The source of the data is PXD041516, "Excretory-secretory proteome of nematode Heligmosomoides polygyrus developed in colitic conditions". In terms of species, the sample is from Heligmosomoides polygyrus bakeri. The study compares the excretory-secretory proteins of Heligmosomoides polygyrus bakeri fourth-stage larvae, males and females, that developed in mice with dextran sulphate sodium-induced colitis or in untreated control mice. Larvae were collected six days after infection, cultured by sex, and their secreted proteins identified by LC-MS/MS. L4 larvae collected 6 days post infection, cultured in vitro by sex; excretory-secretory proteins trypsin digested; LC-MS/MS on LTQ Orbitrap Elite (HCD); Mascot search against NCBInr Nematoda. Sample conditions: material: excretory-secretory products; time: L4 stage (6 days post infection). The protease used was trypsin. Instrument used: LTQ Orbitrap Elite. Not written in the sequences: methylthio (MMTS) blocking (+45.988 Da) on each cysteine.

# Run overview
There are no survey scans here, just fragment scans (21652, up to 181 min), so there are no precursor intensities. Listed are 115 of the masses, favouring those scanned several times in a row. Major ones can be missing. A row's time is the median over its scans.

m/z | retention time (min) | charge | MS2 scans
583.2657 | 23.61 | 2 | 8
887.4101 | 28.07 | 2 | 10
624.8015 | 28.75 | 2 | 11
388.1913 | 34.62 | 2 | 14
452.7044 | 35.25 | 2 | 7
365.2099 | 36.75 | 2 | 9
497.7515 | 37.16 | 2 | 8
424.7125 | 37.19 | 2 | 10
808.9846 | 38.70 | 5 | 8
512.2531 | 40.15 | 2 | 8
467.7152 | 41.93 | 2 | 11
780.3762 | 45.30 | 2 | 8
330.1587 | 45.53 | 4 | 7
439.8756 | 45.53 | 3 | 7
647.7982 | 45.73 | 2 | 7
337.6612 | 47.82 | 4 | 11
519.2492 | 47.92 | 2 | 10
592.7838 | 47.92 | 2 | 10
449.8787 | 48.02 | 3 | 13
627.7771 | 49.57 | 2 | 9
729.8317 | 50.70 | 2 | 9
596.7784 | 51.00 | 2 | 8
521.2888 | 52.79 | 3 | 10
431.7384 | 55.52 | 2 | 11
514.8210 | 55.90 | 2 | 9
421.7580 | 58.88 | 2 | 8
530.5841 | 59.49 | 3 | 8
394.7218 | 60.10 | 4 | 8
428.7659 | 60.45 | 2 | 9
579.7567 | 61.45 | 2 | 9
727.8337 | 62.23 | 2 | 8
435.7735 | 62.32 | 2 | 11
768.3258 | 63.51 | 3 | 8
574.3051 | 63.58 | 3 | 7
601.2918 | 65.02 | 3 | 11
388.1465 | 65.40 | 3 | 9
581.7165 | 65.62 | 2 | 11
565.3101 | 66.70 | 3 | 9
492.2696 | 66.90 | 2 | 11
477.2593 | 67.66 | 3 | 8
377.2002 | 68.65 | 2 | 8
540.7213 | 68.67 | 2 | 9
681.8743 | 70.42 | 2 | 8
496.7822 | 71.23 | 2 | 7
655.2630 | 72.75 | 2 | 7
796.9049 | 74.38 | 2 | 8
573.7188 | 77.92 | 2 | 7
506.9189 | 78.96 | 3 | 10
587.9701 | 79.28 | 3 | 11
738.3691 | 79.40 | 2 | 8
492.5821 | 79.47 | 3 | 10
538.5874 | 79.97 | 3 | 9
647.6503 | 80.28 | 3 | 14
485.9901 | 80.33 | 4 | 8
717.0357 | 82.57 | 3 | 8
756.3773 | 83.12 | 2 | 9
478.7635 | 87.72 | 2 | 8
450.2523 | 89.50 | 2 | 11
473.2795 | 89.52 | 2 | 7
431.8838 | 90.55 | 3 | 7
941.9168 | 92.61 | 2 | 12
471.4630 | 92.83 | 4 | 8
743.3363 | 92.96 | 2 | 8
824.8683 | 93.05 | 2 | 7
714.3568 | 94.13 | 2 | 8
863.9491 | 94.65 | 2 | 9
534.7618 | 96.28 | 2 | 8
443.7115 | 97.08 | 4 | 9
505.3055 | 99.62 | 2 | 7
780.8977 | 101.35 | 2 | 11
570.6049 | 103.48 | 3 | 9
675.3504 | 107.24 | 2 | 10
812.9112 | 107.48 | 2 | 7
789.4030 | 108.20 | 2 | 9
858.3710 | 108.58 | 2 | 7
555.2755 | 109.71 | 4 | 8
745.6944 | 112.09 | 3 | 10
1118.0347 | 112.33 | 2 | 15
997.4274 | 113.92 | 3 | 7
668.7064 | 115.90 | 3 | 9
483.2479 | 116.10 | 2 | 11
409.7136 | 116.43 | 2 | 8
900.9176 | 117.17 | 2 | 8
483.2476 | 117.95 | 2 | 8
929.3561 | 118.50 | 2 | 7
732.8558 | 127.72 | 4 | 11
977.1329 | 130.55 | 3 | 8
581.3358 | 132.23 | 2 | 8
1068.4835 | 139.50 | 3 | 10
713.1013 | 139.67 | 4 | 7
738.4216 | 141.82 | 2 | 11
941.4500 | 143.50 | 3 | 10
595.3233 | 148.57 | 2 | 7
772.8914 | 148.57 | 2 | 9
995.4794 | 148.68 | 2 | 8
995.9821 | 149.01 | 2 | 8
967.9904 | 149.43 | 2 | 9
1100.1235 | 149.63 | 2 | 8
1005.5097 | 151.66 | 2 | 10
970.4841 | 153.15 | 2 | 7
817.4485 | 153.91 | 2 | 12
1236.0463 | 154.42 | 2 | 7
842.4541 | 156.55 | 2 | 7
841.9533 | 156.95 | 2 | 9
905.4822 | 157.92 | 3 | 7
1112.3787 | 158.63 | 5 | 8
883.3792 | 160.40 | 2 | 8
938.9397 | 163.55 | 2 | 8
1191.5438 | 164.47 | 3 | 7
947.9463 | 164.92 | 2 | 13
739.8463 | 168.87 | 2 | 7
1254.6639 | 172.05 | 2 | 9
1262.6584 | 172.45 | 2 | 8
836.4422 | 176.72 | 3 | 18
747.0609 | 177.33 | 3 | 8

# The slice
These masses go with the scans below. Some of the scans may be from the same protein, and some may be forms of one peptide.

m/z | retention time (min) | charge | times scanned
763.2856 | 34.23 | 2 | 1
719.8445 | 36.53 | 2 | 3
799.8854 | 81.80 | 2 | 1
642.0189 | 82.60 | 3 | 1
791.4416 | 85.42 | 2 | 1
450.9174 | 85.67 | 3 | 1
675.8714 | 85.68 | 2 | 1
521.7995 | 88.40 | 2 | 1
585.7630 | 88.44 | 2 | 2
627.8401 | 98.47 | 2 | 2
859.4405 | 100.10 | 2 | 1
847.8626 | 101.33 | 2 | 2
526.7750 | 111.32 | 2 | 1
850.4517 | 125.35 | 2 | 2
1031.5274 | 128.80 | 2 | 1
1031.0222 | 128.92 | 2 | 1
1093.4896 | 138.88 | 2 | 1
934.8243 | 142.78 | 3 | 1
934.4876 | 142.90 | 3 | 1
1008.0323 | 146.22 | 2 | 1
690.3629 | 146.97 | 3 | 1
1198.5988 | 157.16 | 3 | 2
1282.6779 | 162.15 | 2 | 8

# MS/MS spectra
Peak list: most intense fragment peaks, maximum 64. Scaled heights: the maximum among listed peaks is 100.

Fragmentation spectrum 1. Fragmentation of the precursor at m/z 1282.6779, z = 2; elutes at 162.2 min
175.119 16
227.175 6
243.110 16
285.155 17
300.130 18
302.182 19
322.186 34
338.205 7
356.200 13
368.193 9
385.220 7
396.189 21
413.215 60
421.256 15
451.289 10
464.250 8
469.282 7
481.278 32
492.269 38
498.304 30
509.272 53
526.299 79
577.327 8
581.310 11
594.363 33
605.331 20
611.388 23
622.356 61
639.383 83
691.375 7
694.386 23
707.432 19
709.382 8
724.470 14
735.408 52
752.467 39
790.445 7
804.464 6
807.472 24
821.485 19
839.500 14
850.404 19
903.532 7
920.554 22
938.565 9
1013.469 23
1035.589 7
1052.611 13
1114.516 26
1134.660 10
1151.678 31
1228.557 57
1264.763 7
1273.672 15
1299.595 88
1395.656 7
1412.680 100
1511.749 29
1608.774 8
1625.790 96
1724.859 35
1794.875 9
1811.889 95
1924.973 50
Assignments: nothing assigned
Leading candidate: unidentified

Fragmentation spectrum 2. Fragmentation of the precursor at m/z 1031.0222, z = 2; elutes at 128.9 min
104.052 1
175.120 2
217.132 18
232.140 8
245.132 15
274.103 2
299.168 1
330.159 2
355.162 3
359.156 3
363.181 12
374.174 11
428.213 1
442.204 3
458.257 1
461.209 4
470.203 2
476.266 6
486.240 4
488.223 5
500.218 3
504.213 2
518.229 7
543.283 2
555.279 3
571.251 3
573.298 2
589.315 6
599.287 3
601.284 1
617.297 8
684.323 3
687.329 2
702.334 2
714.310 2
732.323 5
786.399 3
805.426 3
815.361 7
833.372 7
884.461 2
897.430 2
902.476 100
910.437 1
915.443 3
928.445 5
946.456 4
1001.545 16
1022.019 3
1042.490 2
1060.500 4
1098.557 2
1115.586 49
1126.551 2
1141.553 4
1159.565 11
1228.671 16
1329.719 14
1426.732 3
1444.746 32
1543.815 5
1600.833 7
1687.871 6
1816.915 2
Assignments:
- y8+, 902.476
- y10+, 1115.586
- y13+, 1444.746
- y11+, 1228.671
- y9+, 1001.545
- b2+, 245.132
- y12+, 1329.719
- y3+, 363.181
- b3+, 374.174
- b11+, 1159.565
- y2+, 232.140
- b6+, 617.297
- b8+, 833.372
- y15+, 1600.833
- b5+, 518.229
- b8-H2O+, 815.361
- y4+, 476.266
- y16+, 1687.871
- b9-H2O+, 928.445
- b7+, 732.323
- y14+, 1543.815
- b4+, 461.209
- b10+, 1060.500
- b11-H2O+, 1141.553
- b9+, 946.456
- SGVD internal, 359.156
- p-H2O++, 1022.019
- b5-H2O+, 500.218
- y7+, 805.426
- b6-H2O+, 599.287
- y13-H2O+, 1426.732
- y8-H2O+, 884.461
- b10-H2O+, 1042.490
- y17+, 1816.915
- y10-NH3+, 1098.557
- y1+, 175.120
- ESG internal, 274.103
- b7-H2O+, 714.310
- immonium M, 104.052
- y4-H2O+, 458.257
Leading candidate: MLESGVDTINVPSELIMGR
Probability correct: 99%
Protein: Lipocalin/cytosolic fatty-acid binding domain-containing protein (HPBE_LOCUS17159, A0A183G656)

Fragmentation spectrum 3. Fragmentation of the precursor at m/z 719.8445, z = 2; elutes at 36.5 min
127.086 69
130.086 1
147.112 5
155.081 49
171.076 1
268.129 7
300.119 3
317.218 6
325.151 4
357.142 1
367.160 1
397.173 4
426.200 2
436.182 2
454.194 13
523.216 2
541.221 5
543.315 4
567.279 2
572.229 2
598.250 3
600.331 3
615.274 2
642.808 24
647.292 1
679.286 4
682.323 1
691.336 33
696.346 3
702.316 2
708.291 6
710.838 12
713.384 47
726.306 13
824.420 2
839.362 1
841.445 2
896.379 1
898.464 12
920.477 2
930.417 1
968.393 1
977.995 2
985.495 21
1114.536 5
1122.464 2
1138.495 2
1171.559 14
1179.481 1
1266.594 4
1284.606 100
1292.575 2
Assignments:
- y8+, 985.495
- b4+, 454.194
- p-H2O++, 710.838
- y7+, 898.464
- y1+, 147.112
- b5+, 541.221
- b6+, 598.250
- b5-H2O+, 523.216
- b4-H2O+, 436.182
- b11+, 1292.575
- y6-NH3+, 824.420
- a4+, 426.200
- y6+, 841.445
- y1-NH3+, 130.086
Leading candidate: [Gln->pyro-Glu]-QLNDSGPYMRFK
Probability correct: 55%
Protein: Rab-GAP TBC domain-containing protein (A0A183GVU7), if the peptide is right

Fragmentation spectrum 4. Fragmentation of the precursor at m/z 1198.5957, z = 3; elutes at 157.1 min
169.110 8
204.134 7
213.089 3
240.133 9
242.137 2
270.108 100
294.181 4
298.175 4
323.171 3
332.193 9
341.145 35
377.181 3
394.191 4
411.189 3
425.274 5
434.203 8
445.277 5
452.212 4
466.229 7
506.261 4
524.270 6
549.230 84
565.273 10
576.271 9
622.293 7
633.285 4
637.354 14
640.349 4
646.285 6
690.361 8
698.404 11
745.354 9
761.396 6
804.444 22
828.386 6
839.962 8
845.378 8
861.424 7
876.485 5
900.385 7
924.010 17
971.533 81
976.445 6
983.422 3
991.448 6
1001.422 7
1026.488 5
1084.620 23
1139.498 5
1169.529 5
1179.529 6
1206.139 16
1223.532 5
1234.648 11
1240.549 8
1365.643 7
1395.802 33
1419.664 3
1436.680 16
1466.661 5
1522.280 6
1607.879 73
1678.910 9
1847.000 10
Assignments: nothing assigned
Leading candidate: unassigned

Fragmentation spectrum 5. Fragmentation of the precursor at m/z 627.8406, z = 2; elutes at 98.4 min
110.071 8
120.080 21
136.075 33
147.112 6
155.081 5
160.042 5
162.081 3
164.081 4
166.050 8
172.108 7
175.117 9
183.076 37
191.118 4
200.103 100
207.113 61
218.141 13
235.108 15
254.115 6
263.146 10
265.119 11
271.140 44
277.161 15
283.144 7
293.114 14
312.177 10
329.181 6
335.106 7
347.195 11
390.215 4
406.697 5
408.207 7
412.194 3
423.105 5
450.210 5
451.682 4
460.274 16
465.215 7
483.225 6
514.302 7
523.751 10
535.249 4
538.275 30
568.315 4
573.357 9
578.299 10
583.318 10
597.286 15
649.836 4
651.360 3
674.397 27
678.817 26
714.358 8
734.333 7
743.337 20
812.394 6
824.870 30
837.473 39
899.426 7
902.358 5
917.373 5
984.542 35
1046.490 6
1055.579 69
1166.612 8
Assignments:
- b2+, 200.103
- y9+, 1055.579
- b3+, 271.140
- y7+, 837.473
- b2-NH3+, 183.076
- y8+, 984.542
- immonium Y, 136.075
- y6+, 674.397
- immonium F, 120.080
- y4+, 460.274
- y3+, 347.195
- YT internal, 265.119
- y10-H2O++, 583.318
- y5+, 573.357
- y10-NH3+, 1166.612
- a2+, 172.108
- AFYT internal, 483.225
- y3-H2O+, 329.181
- y1+, 147.112
- b3-NH3+, 254.115
Leading candidate: AQAFYTIIEAK
Probability correct: 99%
Protein: Fatty-acid and retinol-binding protein 1 (HPBE_LOCUS12591, A0A3P8D9C1)

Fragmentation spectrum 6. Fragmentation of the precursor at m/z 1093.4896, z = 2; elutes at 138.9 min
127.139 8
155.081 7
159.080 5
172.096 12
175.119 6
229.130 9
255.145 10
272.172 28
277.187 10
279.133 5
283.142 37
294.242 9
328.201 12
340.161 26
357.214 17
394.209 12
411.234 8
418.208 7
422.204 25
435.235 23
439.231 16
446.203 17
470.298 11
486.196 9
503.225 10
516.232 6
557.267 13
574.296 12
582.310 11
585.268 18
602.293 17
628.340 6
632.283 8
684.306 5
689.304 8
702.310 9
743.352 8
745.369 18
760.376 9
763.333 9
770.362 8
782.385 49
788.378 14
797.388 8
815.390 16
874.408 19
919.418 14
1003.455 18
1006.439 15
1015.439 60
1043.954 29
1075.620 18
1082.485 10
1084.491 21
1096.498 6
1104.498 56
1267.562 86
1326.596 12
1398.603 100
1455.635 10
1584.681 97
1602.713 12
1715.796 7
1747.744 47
Assignments:
- y10+, 1398.603
- y11+, 1584.681
- y9+, 1267.562
- y15++, 1015.439
- y8+, 1104.498
- y12+, 1747.744
- PGQ internal, 283.142
- y16++, 1043.954
- y2+, 272.172
- GPGQ internal, 340.161
- b5-NH3+, 422.204
- y3+, 435.235
- p-H2O++, 1084.491
- y6+, 874.408
- y7+, 1003.455
- y5+, 745.369
- b6-NH3+, 585.268
- b6+, 602.293
- PGQY internal, 446.203
- b5+, 439.231
- y15-H2O++, 1006.439
- b7+, 788.378
- b8+, 919.418
- a6+, 574.296
- y4+, 582.310
- b9+, 1082.485
- y2-NH3+, 255.145
- a7+, 760.376
- PGQYW internal, 632.283
- a5+, 411.234
- b7-H2O+, 770.362
- y3-NH3+, 418.208
- GP internal, 155.081
- y1+, 175.119
Leading candidate: VGPGQYWMYTEEYFYPR
Probability correct: 99%
Protein: Lipocalin/cytosolic fatty-acid binding domain-containing protein (HPBE_LOCUS17159, A0A183G656)

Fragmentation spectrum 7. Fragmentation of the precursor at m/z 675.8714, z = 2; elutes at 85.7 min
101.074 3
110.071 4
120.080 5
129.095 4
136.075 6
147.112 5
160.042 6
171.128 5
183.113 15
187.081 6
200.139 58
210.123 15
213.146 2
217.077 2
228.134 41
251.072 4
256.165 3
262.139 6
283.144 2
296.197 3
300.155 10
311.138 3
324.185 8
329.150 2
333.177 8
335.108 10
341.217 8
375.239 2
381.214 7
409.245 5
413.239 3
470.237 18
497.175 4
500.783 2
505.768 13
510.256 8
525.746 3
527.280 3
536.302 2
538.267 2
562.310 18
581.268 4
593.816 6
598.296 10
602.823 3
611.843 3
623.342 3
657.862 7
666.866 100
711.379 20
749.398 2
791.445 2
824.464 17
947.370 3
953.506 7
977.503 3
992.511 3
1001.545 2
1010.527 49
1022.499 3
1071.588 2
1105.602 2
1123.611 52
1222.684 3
Assignments:
- p-H2O++, 666.866
- a2+, 200.139
- y10+, 1123.611
- y9+, 1010.527
- b2+, 228.134
- y6+, 711.379
- y10++, 562.310
- y4+, 470.237
- y7+, 824.464
- b2-H2O+, 210.123
- y9++, 505.768
- IGE internal, 300.155
- y5+, 598.296
- y3+, 333.177
- b3+, 341.217
- b5-NH3+, 510.256
- y8+, 953.506
- b4-NH3+, 381.214
- y2+, 262.139
- b11-H2O++, 593.816
- y1+, 147.112
- y5-NH3+, 581.268
- immonium H, 110.071
- b6-NH3+, 623.342
- y9-H2O+, 992.511
- y11++, 611.843
- IGEI internal, 413.239
- b11++, 602.823
- b5+, 527.280
- y11+, 1222.684
- b9-H2O++, 500.783
- y10-H2O+, 1105.602
- b10-H2O++, 536.302
- b9-NH3+, 1001.545
- b10-H2O+, 1071.588
Leading candidate: QVIGEILQHADK
Probability correct: 99%
Protein: Fatty-acid and retinol-binding protein 1 (HPBE_LOCUS12591, A0A3P8D9C1)

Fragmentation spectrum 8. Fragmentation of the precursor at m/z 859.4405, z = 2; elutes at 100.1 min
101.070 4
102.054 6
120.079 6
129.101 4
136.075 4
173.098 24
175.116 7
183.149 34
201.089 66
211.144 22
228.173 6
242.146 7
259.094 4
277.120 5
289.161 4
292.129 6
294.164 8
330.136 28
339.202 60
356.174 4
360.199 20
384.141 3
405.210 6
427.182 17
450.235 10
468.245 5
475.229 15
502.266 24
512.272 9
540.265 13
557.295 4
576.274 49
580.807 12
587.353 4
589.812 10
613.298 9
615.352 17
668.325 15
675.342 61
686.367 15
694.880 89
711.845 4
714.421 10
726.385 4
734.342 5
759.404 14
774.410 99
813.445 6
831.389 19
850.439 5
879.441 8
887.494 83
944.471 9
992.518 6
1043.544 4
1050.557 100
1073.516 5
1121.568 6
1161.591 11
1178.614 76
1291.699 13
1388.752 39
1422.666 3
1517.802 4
Assignments:
- y9+, 1050.557
- y7+, 774.410
- y12++, 694.880
- y8+, 887.494
- y10+, 1178.614
- b2+, 201.089
- y6+, 675.342
- PIQ internal, 339.202
- y5+, 576.274
- y12+, 1388.752
- PI-CO internal, 183.149
- PIQY internal, 502.266
- PI internal, 211.144
- y3+, 360.199
- b7+, 831.389
- b4+, 427.182
- PIQYI internal, 615.352
- y4+, 475.229
- y12-NH3++, 686.367
- b6+, 668.325
- y13++, 759.404
- y11+, 1291.699
- b5+, 540.265
- y10-H2O++, 580.807
- y10-NH3+, 1161.591
- PIQYIV internal, 714.421
- y10++, 589.812
- b8+, 944.471
- a5+, 512.272
- y1+, 175.116
- IQY internal, 405.210
- QY internal, 292.129
- immonium E, 102.054
- EPIQ internal, 468.245
- p-H2O++, 850.439
- b9+, 1043.544
- EE internal, 259.094
- immonium Q, 101.070
- y2+, 289.161
- immonium Y, 136.075
- y13+, 1517.802
Leading candidate: AEEPIQYIVVTDANR
Probability correct: 99%
Protein: Lipocalin/cytosolic fatty-acid binding domain-containing protein (HPBE_LOCUS17159, A0A183G656)

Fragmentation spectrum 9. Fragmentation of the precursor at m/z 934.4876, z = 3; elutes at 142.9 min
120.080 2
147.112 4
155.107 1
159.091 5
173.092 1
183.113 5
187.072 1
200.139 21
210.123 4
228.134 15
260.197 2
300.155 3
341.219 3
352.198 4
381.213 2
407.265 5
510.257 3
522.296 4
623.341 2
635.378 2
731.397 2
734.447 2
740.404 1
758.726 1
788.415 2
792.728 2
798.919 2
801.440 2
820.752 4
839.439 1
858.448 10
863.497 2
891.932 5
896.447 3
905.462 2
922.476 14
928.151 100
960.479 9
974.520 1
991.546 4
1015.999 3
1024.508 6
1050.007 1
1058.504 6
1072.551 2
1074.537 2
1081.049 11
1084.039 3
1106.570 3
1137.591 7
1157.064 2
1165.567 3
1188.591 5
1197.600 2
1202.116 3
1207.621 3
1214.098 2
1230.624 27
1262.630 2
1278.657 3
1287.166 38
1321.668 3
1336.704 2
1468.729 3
Assignments:
- p-H2O+++, 928.151
- y22++, 1287.166
- y21++, 1230.624
- a2+, 200.139
- b2+, 228.134
- y18++, 1081.049
- y22+++, 858.448
- y16++, 960.479
- y19++, 1137.591
- y17++, 1024.508
- b21-H2O++, 1188.591
- y3+, 407.265
- y21+++, 820.752
- b2-H2O+, 210.123
- y1+, 147.112
- y8+, 991.546
- y4+, 522.296
- y17-NH3++, 1015.999
- y9+, 1106.570
- b5-NH3+, 510.257
- y11+, 1321.668
- b3+, 341.219
- y10+, 1207.621
- y22-NH3++, 1278.657
- y20++, 1202.116
- b16-H2O++, 896.447
- IGE internal, 300.155
- y12+, 1468.729
- y13++, 798.919
- y23++, 1336.704
- b19-H2O++, 1074.537
- b13-H2O++, 731.397
- y7+, 863.497
- y5+, 635.378
- b21++, 1197.600
- b14-H2O++, 788.415
- y2+, 260.197
- immonium F, 120.080
- y6+, 734.447
- b6-NH3+, 623.341
- b4-NH3+, 381.213
- b22-NH3++, 1262.630
- b16++, 905.462
- GE internal, 187.072
- y8-NH3+, 974.520
- b13++, 740.404
- b15-NH3++, 839.439
Leading candidate: QVIGEILQHADKFNTDQEVLDFLK isolated at M+1
Probability correct: 99%
Protein: Fatty-acid and retinol-binding protein 1 (HPBE_LOCUS12591, A0A3P8D9C1)

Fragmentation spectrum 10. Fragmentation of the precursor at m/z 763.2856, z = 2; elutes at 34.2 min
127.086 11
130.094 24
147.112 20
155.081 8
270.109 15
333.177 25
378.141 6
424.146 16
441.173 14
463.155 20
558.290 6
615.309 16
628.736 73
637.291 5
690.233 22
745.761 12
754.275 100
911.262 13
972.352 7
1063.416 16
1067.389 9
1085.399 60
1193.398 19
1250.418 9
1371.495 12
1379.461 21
Assignments: nothing assigned
Leading candidate: no reliable match

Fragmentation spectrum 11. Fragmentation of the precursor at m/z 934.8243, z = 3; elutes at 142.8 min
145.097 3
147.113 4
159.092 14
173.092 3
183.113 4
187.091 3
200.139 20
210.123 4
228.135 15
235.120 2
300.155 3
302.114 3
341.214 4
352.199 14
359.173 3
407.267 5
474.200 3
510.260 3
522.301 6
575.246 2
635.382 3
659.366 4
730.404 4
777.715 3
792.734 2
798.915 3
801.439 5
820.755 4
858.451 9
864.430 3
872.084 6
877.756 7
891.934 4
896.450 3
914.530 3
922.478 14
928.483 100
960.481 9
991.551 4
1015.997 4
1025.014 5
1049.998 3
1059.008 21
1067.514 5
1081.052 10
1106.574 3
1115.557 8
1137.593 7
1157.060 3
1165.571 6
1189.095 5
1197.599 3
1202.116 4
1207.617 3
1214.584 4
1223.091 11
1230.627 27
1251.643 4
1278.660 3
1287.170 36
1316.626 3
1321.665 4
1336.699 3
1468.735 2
Assignments:
- p-NH3+++, 928.483
- y22++, 1287.170
- y21++, 1230.627
- a2+, 200.139
- b2+, 228.135
- y18++, 1081.052
- y22+++, 858.451
- y16++, 960.481
- y19++, 1137.593
- y4+, 522.301
- b18-H2O++, 1025.014
- b21-NH3++, 1189.095
- y3+, 407.267
- y17-NH3++, 1015.997
- b3+, 341.214
- y11+, 1321.665
- y21+++, 820.755
- y1+, 147.113
- y20++, 1202.116
- y8+, 991.551
- b2-H2O+, 210.123
- y9+, 1106.574
- b5-NH3+, 510.260
- y22-NH3++, 1278.660
- y10+, 1207.617
- b16-H2O++, 896.450
- IGE internal, 300.155
- y23++, 1336.699
- y13++, 798.915
- b21++, 1197.599
- y5+, 635.382
- y12+, 1468.735
Leading candidate: QVIGEILQHADKFNTDQEVLDFLK isolated at M+2
Probability correct: 99%
Protein: Fatty-acid and retinol-binding protein 1 (HPBE_LOCUS12591, A0A3P8D9C1)

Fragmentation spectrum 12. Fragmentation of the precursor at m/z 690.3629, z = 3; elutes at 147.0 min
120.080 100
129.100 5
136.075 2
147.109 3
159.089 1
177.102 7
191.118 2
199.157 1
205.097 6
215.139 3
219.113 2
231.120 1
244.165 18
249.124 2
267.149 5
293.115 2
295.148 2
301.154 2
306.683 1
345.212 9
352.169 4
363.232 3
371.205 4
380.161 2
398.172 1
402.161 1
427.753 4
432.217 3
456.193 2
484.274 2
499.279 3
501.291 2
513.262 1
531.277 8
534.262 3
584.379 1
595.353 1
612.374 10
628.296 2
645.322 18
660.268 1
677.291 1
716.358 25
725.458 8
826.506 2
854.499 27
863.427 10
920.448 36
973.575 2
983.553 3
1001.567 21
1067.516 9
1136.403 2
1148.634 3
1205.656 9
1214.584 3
Assignments: nothing assigned
Leading candidate: unidentified

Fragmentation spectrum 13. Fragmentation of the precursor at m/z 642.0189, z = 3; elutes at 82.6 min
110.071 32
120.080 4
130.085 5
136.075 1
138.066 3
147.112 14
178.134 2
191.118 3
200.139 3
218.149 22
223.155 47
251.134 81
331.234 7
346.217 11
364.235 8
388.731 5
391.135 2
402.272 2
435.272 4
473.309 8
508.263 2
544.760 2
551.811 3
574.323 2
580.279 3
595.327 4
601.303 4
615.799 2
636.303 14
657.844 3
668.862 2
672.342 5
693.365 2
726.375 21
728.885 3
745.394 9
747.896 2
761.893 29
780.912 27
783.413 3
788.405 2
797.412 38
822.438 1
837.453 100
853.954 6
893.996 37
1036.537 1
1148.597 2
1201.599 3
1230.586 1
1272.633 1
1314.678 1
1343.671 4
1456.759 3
Assignments:
- y17++, 837.453
- a2+, 223.155
- b16++, 797.412
- y18++, 893.996
- immonium H, 110.071
- b15++, 761.893
- y16++, 780.912
- y2+, 218.149
- b14++, 726.375
- y1+, 147.112
- y15++, 745.394
- b3+, 364.235
- y5+, 473.309
- y3+, 331.234
- b17++, 853.954
- y1-NH3+, 130.085
- b7++, 388.731
- immonium F, 120.080
- b12++, 595.327
- b4+, 435.272
- y2-H2O+, 200.139
- b11++, 551.811
- y4+, 402.272
- y12+, 1148.597
- b13++, 668.862
- b16-H2O++, 788.405
- y8+, 822.438
Leading candidate: HLLAGQRPSAASFDAALAK
Probability correct: 99%
Protein: Fatty-acid and retinol-binding protein 1 (HPBE_LOCUS12591, A0A3P8D9C1)

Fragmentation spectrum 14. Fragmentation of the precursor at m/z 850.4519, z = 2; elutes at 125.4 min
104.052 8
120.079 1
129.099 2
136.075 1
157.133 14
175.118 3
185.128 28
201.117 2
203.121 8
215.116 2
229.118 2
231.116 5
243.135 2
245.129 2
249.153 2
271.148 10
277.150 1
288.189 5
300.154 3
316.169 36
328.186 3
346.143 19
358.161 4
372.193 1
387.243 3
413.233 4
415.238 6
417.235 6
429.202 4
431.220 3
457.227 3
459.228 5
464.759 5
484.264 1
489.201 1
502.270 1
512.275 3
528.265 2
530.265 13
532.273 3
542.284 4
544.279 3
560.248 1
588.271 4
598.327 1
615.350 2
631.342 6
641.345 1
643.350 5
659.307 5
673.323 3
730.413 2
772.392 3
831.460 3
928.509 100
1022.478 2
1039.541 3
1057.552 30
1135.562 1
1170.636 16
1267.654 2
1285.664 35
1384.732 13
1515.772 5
Assignments:
- y8+, 928.509
- b3+, 316.169
- y11+, 1285.664
- y9+, 1057.552
- b2+, 185.128
- MVD internal, 346.143
- y10+, 1170.636
- a2+, 157.133
- y12+, 1384.732
- b5+, 530.265
- immonium M, 104.052
- MV-CO internal, 203.121
- b4+, 415.238
- y5+, 631.342
- b6+, 643.350
- IMVD internal, 459.228
- y8++, 464.759
- y13+, 1515.772
- MV internal, 231.116
- DLE internal, 358.161
- y4+, 532.273
- a4+, 387.243
- b7+, 772.392
- PTVVD internal, 512.275
- VDLE internal, 457.227
- y9-H2O+, 1039.541
- y1+, 175.118
- VDL internal, 328.186
- y7+, 831.460
- LE internal, 243.135
- DL internal, 229.118
- a6+, 615.350
- y11-H2O+, 1267.654
- y6+, 730.413
- a5+, 502.270
Leading candidate: AIMVDLEPTVVDEIR
Probability correct: 99%
Protein: Tubulin alpha chain (HPBE_LOCUS26153, A0A183GTY4)

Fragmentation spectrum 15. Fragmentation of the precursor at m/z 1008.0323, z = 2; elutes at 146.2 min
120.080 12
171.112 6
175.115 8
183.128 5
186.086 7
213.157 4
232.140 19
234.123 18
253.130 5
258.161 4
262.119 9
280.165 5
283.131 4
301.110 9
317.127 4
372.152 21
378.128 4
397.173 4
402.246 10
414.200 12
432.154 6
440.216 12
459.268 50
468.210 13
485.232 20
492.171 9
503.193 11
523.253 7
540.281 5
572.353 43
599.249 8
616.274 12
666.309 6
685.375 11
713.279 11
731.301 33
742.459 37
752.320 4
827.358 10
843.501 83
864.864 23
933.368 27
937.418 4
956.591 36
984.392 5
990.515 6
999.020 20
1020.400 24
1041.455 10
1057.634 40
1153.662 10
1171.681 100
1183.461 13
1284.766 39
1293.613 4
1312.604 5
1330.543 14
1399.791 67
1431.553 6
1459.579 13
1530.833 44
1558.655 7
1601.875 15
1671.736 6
Assignments:
- y12+, 1171.681
- y9+, 843.501
- y14+, 1399.791
- y5+, 459.268
- y15+, 1530.833
- y6+, 572.353
- y11+, 1057.634
- y13+, 1284.766
- y8+, 742.459
- y10+, 956.591
- b7+, 731.301
- GENA internal, 372.152
- p-H2O++, 999.020
- b5+, 485.232
- y2+, 232.140
- y16+, 1601.875
- b5-NH3+, 468.210
- b4+, 414.200
- b6+, 616.274
- b8-NH3+, 827.358
- b10-H2O+, 1041.455
- y12-H2O+, 1153.662
- y4+, 402.246
- b6-NH3+, 599.249
- NA internal, 186.086
- NAMD internal, 432.154
- b2+, 171.112
- b4-NH3+, 397.173
- NAM internal, 317.127
Leading candidate: IGENAMDINTITGIIGGIGR
Probability correct: 99%
Protein: Lipocalin/cytosolic fatty-acid binding domain-containing protein (HPBE_LOCUS17159, A0A183G656)

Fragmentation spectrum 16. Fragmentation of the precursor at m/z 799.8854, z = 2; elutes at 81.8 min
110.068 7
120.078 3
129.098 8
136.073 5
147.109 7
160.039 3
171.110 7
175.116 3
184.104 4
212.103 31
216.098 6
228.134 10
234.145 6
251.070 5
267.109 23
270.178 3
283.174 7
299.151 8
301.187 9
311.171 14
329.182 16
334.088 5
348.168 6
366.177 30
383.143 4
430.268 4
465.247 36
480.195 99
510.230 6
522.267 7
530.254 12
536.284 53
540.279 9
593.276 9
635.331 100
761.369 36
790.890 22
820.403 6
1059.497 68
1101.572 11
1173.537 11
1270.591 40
Assignments:
- y4+, 480.195
- y10+, 1059.497
- y12+, 1270.591
- y7+, 761.369
- PN internal, 212.103
- p-H2O++, 790.890
- b4+, 329.182
- b4-H2O+, 311.171
- y10++, 530.254
- y11+, 1173.537
- b12-H2O+, 1101.572
- b3+, 228.134
- a4+, 301.187
- b6+, 540.279
- y5+, 593.276
- b6-H2O+, 522.267
- PNPSN internal, 510.230
- y2+, 234.145
- b9-H2O+, 820.403
- GGT internal, 216.098
- PCS internal, 334.088
- y3+, 383.143
Leading candidate: IGGTPNPSNPALPCSK
Probability correct: 99%
Protein: DUF4773 domain-containing protein (HPBE_LOCUS9190, A0A3P8C6C6)

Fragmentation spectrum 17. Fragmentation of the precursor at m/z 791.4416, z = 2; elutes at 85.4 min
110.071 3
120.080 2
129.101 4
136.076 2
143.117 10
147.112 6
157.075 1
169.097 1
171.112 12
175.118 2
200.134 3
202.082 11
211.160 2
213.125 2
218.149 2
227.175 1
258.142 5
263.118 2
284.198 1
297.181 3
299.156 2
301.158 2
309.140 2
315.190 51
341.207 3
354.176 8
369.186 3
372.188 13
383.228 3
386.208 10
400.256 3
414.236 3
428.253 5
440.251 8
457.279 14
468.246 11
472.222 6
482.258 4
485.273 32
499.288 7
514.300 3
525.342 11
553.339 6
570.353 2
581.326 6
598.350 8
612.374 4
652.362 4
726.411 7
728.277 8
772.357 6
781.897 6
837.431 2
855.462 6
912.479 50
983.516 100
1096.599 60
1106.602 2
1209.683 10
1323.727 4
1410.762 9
Assignments:
- y10+, 983.516
- y11+, 1096.599
- y9+, 912.479
- b5+, 485.273
- a5+, 457.279
- b4+, 372.188
- b2+, 171.112
- b5-NH3+, 468.246
- SN internal, 202.082
- y5+, 525.342
- a2+, 143.117
- y12+, 1209.683
- y14+, 1410.762
- b6+, 598.350
- b4-H2O+, 354.176
- b8+, 726.411
- b9+, 855.462
- b6-NH3+, 581.326
- y1+, 147.112
- SNLI internal, 428.253
- b3+, 258.142
- y6+, 612.374
- y1-H2O+, 129.101
- b7-NH3+, 652.362
- y13+, 1323.727
- VSNL internal, 414.236
- y2+, 218.149
- PA internal, 169.097
- LI internal, 227.175
Leading candidate: AVSNLIAGENSPLPAK isolated at M+1
Probability correct: 90%
Protein: Lipocalin/cytosolic fatty-acid binding domain-containing protein (HPBE_LOCUS17159, A0A183G656)

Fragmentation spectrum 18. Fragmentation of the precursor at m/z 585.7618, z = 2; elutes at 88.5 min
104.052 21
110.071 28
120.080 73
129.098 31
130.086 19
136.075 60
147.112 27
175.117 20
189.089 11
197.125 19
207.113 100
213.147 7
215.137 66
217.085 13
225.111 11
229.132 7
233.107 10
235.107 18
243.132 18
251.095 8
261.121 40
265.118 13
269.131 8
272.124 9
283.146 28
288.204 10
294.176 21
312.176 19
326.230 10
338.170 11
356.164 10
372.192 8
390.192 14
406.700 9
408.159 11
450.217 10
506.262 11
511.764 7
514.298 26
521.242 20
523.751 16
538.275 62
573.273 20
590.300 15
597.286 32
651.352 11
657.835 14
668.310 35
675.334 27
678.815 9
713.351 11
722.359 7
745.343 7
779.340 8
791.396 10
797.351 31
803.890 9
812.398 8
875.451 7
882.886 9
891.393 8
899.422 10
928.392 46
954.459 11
Assignments:
- immonium F, 120.080
- a2+, 215.137
- y7+, 928.392
- y4++, 261.121
- y5+, 668.310
- y6+, 797.351
- y1+, 147.112
- immonium M, 104.052
- y4+, 521.242
- y1-NH3+, 130.086
- b2+, 243.132
- y3+, 390.192
- MEF internal, 408.159
- b3-H2O+, 356.164
- y3-H2O+, 372.192
- y6-H2O+, 779.340
Leading candidate: EIMEFMENK
Probability correct: 95%
Protein: Lipocalin/cytosolic fatty-acid binding domain-containing protein (HPBE_LOCUS17159, A0A183G656)

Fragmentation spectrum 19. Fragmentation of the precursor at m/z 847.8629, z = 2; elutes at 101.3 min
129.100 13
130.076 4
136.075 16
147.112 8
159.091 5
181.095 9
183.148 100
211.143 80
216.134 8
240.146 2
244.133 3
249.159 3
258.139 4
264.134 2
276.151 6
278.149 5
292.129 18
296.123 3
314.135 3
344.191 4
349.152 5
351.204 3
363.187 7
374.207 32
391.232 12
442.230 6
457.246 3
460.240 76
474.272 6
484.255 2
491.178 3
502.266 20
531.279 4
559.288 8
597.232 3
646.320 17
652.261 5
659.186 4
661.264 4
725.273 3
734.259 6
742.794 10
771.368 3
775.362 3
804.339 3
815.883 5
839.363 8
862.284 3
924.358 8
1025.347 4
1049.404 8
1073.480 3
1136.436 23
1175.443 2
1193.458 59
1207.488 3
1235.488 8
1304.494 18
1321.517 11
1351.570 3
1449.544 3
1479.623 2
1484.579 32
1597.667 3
Assignments:
- a2+, 183.148
- b2+, 211.143
- y4+, 460.240
- y10+, 1193.458
- y12+, 1484.579
- b3+, 374.207
- y9+, 1136.436
- b4+, 502.266
- YQ internal, 292.129
- y11-NH3+, 1304.494
- y5+, 646.320
- immonium Y, 136.075
- y11+, 1321.517
- y12++, 742.794
- b9+, 1049.404
- y1+, 147.112
- b10+, 1235.488
- b5+, 559.288
- y7+, 924.358
- y3+, 363.187
- a4+, 474.272
- y4-H2O+, 442.230
- immonium W, 159.091
- y11-H2O++, 652.261
- YQG internal, 349.152
- y11++, 661.264
- a10+, 1207.488
- PSE internal, 314.135
- PSE-H2O internal, 296.123
- b7+, 771.368
- y6+, 775.362
- y10++, 597.232
- y13+, 1597.667
- y10-H2O+, 1175.443
- b4-H2O+, 484.255
- YQ-CO internal, 264.134
Leading candidate: PIYQGPDCEWPSEK
Probability correct: 99%
Protein: Lipocalin/cytosolic fatty-acid binding domain-containing protein (HPBE_LOCUS17159, A0A183G656)

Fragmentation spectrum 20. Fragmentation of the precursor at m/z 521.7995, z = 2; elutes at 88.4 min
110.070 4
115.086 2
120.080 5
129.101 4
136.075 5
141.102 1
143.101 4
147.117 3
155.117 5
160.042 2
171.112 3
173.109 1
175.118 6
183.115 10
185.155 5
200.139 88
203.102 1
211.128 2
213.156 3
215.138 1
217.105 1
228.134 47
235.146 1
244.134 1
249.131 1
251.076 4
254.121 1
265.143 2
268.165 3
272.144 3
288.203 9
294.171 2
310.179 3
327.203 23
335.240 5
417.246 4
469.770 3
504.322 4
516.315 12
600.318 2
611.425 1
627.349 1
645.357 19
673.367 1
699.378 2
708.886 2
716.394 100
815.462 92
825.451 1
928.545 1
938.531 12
Assignments:
- y6+, 716.394
- y7+, 815.462
- a2+, 200.139
- b2+, 228.134
- b3+, 327.203
- y5+, 645.357
- y4+, 516.315
- y2+, 288.203
- y1+, 175.118
- y3+, 417.246
- b3-NH3+, 310.179
- VA internal, 171.112
- y5-H2O+, 627.349
- y8+, 928.545
Leading candidate: NLVAEVELR
Probability correct: 99%
Protein: DUF4773 domain-containing protein (HPBE_LOCUS9190, A0A3P8C6C6)

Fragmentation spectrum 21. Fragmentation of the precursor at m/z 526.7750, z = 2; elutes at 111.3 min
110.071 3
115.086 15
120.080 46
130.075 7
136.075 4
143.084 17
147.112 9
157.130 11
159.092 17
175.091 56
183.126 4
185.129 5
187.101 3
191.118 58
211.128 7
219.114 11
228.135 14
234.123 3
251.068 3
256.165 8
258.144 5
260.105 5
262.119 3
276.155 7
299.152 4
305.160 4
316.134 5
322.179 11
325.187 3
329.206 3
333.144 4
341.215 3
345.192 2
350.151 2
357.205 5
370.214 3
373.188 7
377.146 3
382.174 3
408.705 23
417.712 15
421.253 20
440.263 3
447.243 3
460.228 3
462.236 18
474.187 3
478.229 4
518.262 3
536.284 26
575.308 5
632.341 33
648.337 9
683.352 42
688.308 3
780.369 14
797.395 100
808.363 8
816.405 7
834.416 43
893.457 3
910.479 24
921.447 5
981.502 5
Assignments:
- y6+, 797.395
- immonium F, 120.080
- y5+, 683.352
- y4+, 536.284
- y7+, 910.479
- y3+, 421.253
- b2+, 143.084
- a2+, 115.086
- IN internal, 228.135
- y6-NH3+, 780.369
- b3+, 256.165
- AI internal, 185.129
- y8+, 981.502
- y2-NH3+, 305.160
- y7-NH3+, 893.457
- NF internal, 262.119
- b4+, 370.214
- NF-CO internal, 234.123
- NFD internal, 377.146
- p-NH3++, 518.262
Leading candidate: AAINFDVFR
Probability correct: 90%
Protein: Lipocalin/cytosolic fatty-acid binding domain-containing protein (HPBE_LOCUS17159, A0A183G656)

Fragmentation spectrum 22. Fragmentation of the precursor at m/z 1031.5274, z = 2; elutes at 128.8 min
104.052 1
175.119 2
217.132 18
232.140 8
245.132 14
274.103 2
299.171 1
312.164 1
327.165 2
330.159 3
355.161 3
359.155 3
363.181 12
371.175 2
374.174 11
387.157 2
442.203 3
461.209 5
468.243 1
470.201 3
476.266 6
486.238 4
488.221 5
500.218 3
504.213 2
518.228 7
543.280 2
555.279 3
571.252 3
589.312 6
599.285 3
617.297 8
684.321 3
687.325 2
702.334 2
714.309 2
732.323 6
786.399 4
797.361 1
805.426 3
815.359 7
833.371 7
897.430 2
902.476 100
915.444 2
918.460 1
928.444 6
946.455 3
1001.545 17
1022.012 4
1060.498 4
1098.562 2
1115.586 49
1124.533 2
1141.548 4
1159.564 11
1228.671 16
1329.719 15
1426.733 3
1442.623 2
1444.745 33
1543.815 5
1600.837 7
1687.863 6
Assignments:
- y8+, 902.476
- y10+, 1115.586
- y13+, 1444.745
- y9+, 1001.545
- y11+, 1228.671
- y12+, 1329.719
- b2+, 245.132
- y3+, 363.181
- b3+, 374.174
- b11+, 1159.564
- y2+, 232.140
- b6+, 617.297
- b8-H2O+, 815.359
- b8+, 833.371
- y15+, 1600.837
- b5+, 518.228
- y4+, 476.266
- y16+, 1687.863
- b9-H2O+, 928.444
- b7+, 732.323
- y14+, 1543.815
- b4+, 461.209
- b10+, 1060.498
- b11-H2O+, 1141.548
- p-H2O++, 1022.012
- b9+, 946.455
- b6-H2O+, 599.285
- b5-H2O+, 500.218
- y7+, 805.426
- SGVD internal, 359.155
- y13-H2O+, 1426.733
- ESG internal, 274.103
- y1+, 175.119
- y10-NH3+, 1098.562
- b7-H2O+, 714.309
- immonium M, 104.052
- a9+, 918.460
Leading candidate: MLESGVDTINVPSELIMGR isolated at M+1
Probability correct: 99%
Protein: Lipocalin/cytosolic fatty-acid binding domain-containing protein (HPBE_LOCUS17159, A0A183G656)

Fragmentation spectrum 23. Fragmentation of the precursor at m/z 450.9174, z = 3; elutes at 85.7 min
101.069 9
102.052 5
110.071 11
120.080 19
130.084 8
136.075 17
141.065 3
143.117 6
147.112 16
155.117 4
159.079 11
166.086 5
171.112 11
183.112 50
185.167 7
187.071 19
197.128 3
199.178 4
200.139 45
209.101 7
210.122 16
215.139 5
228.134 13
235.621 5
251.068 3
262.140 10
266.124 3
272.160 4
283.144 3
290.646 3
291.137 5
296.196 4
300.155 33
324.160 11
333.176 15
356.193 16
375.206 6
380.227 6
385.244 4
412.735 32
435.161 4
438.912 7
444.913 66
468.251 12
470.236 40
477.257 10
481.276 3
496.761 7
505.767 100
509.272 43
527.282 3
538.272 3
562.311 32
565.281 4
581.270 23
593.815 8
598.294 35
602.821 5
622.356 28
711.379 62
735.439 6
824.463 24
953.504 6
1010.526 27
The same neutral mass as scan 7, at another charge and at about the same time. Shared peaks include that scan's y4+, y5+, y6+, y7+, y8+, y9+, y9++ and y10++.
Assignments:
- y9++, 505.767
- p-H2O+++, 444.913
- y6+, 711.379
- a2+, 200.139
- b5-H2O+, 509.272
- y4+, 470.236
- y5+, 598.294
- IGE internal, 300.155
- y7++, 412.735
- y10++, 562.311
- b6-H2O+, 622.356
- y9+, 1010.526
- y7+, 824.463
- y5-NH3+, 581.270
- GE internal, 187.071
- y1+, 147.112
- y6++, 356.193
- b2-H2O+, 210.122
- y3+, 333.176
- b2+, 228.134
- y8-H2O++, 468.251
- IG internal, 171.112
- immonium H, 110.071
- y8++, 477.257
- y2+, 262.140
- a1+, 101.069
- y1-NH3+, 130.084
- b11-H2O++, 593.815
- y9-H2O++, 496.761
- b4-H2O+, 380.227
- y10+++, 375.206
- b7-H2O+, 735.439
- y8+, 953.504
- IG-CO internal, 143.117
- y4++, 235.621
- b11++, 602.821
- y5-NH3++, 291.137
- b5+, 527.282
- y5-H2O++, 290.646
- QH internal, 266.124
Leading candidate: QVIGEILQHADK
Probability correct: 99%
Protein: Fatty-acid and retinol-binding protein 1 (HPBE_LOCUS12591, A0A3P8D9C1)

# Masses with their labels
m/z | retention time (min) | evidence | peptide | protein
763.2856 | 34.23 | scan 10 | unassigned | -
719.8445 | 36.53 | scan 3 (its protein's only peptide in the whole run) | [Gln->pyro-Glu]-QLNDSGPYMRFK (uncertain) | Rab-GAP TBC domain-containing protein (A0A183GVU7), if the peptide is right (rests on one peptide)
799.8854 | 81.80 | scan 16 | IGGTPNPSNPALPCSK | DUF4773 domain-containing protein (A0A3P8C6C6)
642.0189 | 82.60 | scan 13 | HLLAGQRPSAASFDAALAK | Fatty-acid and retinol-binding protein 1 (A0A3P8D9C1)
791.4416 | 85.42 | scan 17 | AVSNLIAGENSPLPAK isolated at M+1 | Lipocalin/cytosolic fatty-acid binding domain-containing protein (A0A183G656)
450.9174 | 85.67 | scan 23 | QVIGEILQHADK | Fatty-acid and retinol-binding protein 1 (A0A3P8D9C1)
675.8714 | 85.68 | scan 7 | QVIGEILQHADK | Fatty-acid and retinol-binding protein 1 (A0A3P8D9C1)
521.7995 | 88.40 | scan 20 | NLVAEVELR | DUF4773 domain-containing protein (A0A3P8C6C6)
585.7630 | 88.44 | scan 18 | EIMEFMENK | Lipocalin/cytosolic fatty-acid binding domain-containing protein (A0A183G656)
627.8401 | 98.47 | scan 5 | AQAFYTIIEAK | Fatty-acid and retinol-binding protein 1 (A0A3P8D9C1)
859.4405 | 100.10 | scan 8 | AEEPIQYIVVTDANR | Lipocalin/cytosolic fatty-acid binding domain-containing protein (A0A183G656)
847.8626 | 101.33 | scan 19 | PIYQGPDCEWPSEK | Lipocalin/cytosolic fatty-acid binding domain-containing protein (A0A183G656)
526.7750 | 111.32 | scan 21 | AAINFDVFR | Lipocalin/cytosolic fatty-acid binding domain-containing protein (A0A183G656)
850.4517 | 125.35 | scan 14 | AIMVDLEPTVVDEIR | Tubulin alpha chain (A0A183GTY4)
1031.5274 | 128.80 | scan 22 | MLESGVDTINVPSELIMGR isolated at M+1 | Lipocalin/cytosolic fatty-acid binding domain-containing protein (A0A183G656)
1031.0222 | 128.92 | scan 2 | MLESGVDTINVPSELIMGR | Lipocalin/cytosolic fatty-acid binding domain-containing protein (A0A183G656)
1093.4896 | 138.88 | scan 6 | VGPGQYWMYTEEYFYPR | Lipocalin/cytosolic fatty-acid binding domain-containing protein (A0A183G656)
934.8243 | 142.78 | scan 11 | QVIGEILQHADKFNTDQEVLDFLK isolated at M+2 | Fatty-acid and retinol-binding protein 1 (A0A3P8D9C1)
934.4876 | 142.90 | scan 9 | QVIGEILQHADKFNTDQEVLDFLK isolated at M+1 | Fatty-acid and retinol-binding protein 1 (A0A3P8D9C1)
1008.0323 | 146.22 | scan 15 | IGENAMDINTITGIIGGIGR | Lipocalin/cytosolic fatty-acid binding domain-containing protein (A0A183G656)
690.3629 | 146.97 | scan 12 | unassigned | -
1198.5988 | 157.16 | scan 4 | unassigned | -
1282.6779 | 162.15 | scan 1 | unassigned | -

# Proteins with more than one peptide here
- Scans 2, 6, 8, 15, 17, 18, 19, 21 and 22: 8 peptides of Lipocalin/cytosolic fatty-acid binding domain-containing protein (HPBE_LOCUS17159, A0A183G656). These scans cover residues 20-58, 65-73, 119-135, 153-167, 187-195, 208-221 and 602-617 of its 823 residues.
- Scans 5, 7, 9, 11, 13 and 23: 4 peptides of Fatty-acid and retinol-binding protein 1 (HPBE_LOCUS12591, A0A3P8D9C1). These scans cover residues 51-74, 84-94 and 134-152 of its 187 residues.
- Scans 16 and 20: 2 peptides of DUF4773 domain-containing protein (HPBE_LOCUS9190, A0A3P8C6C6). These scans cover residues 43-67 of its 189 residues.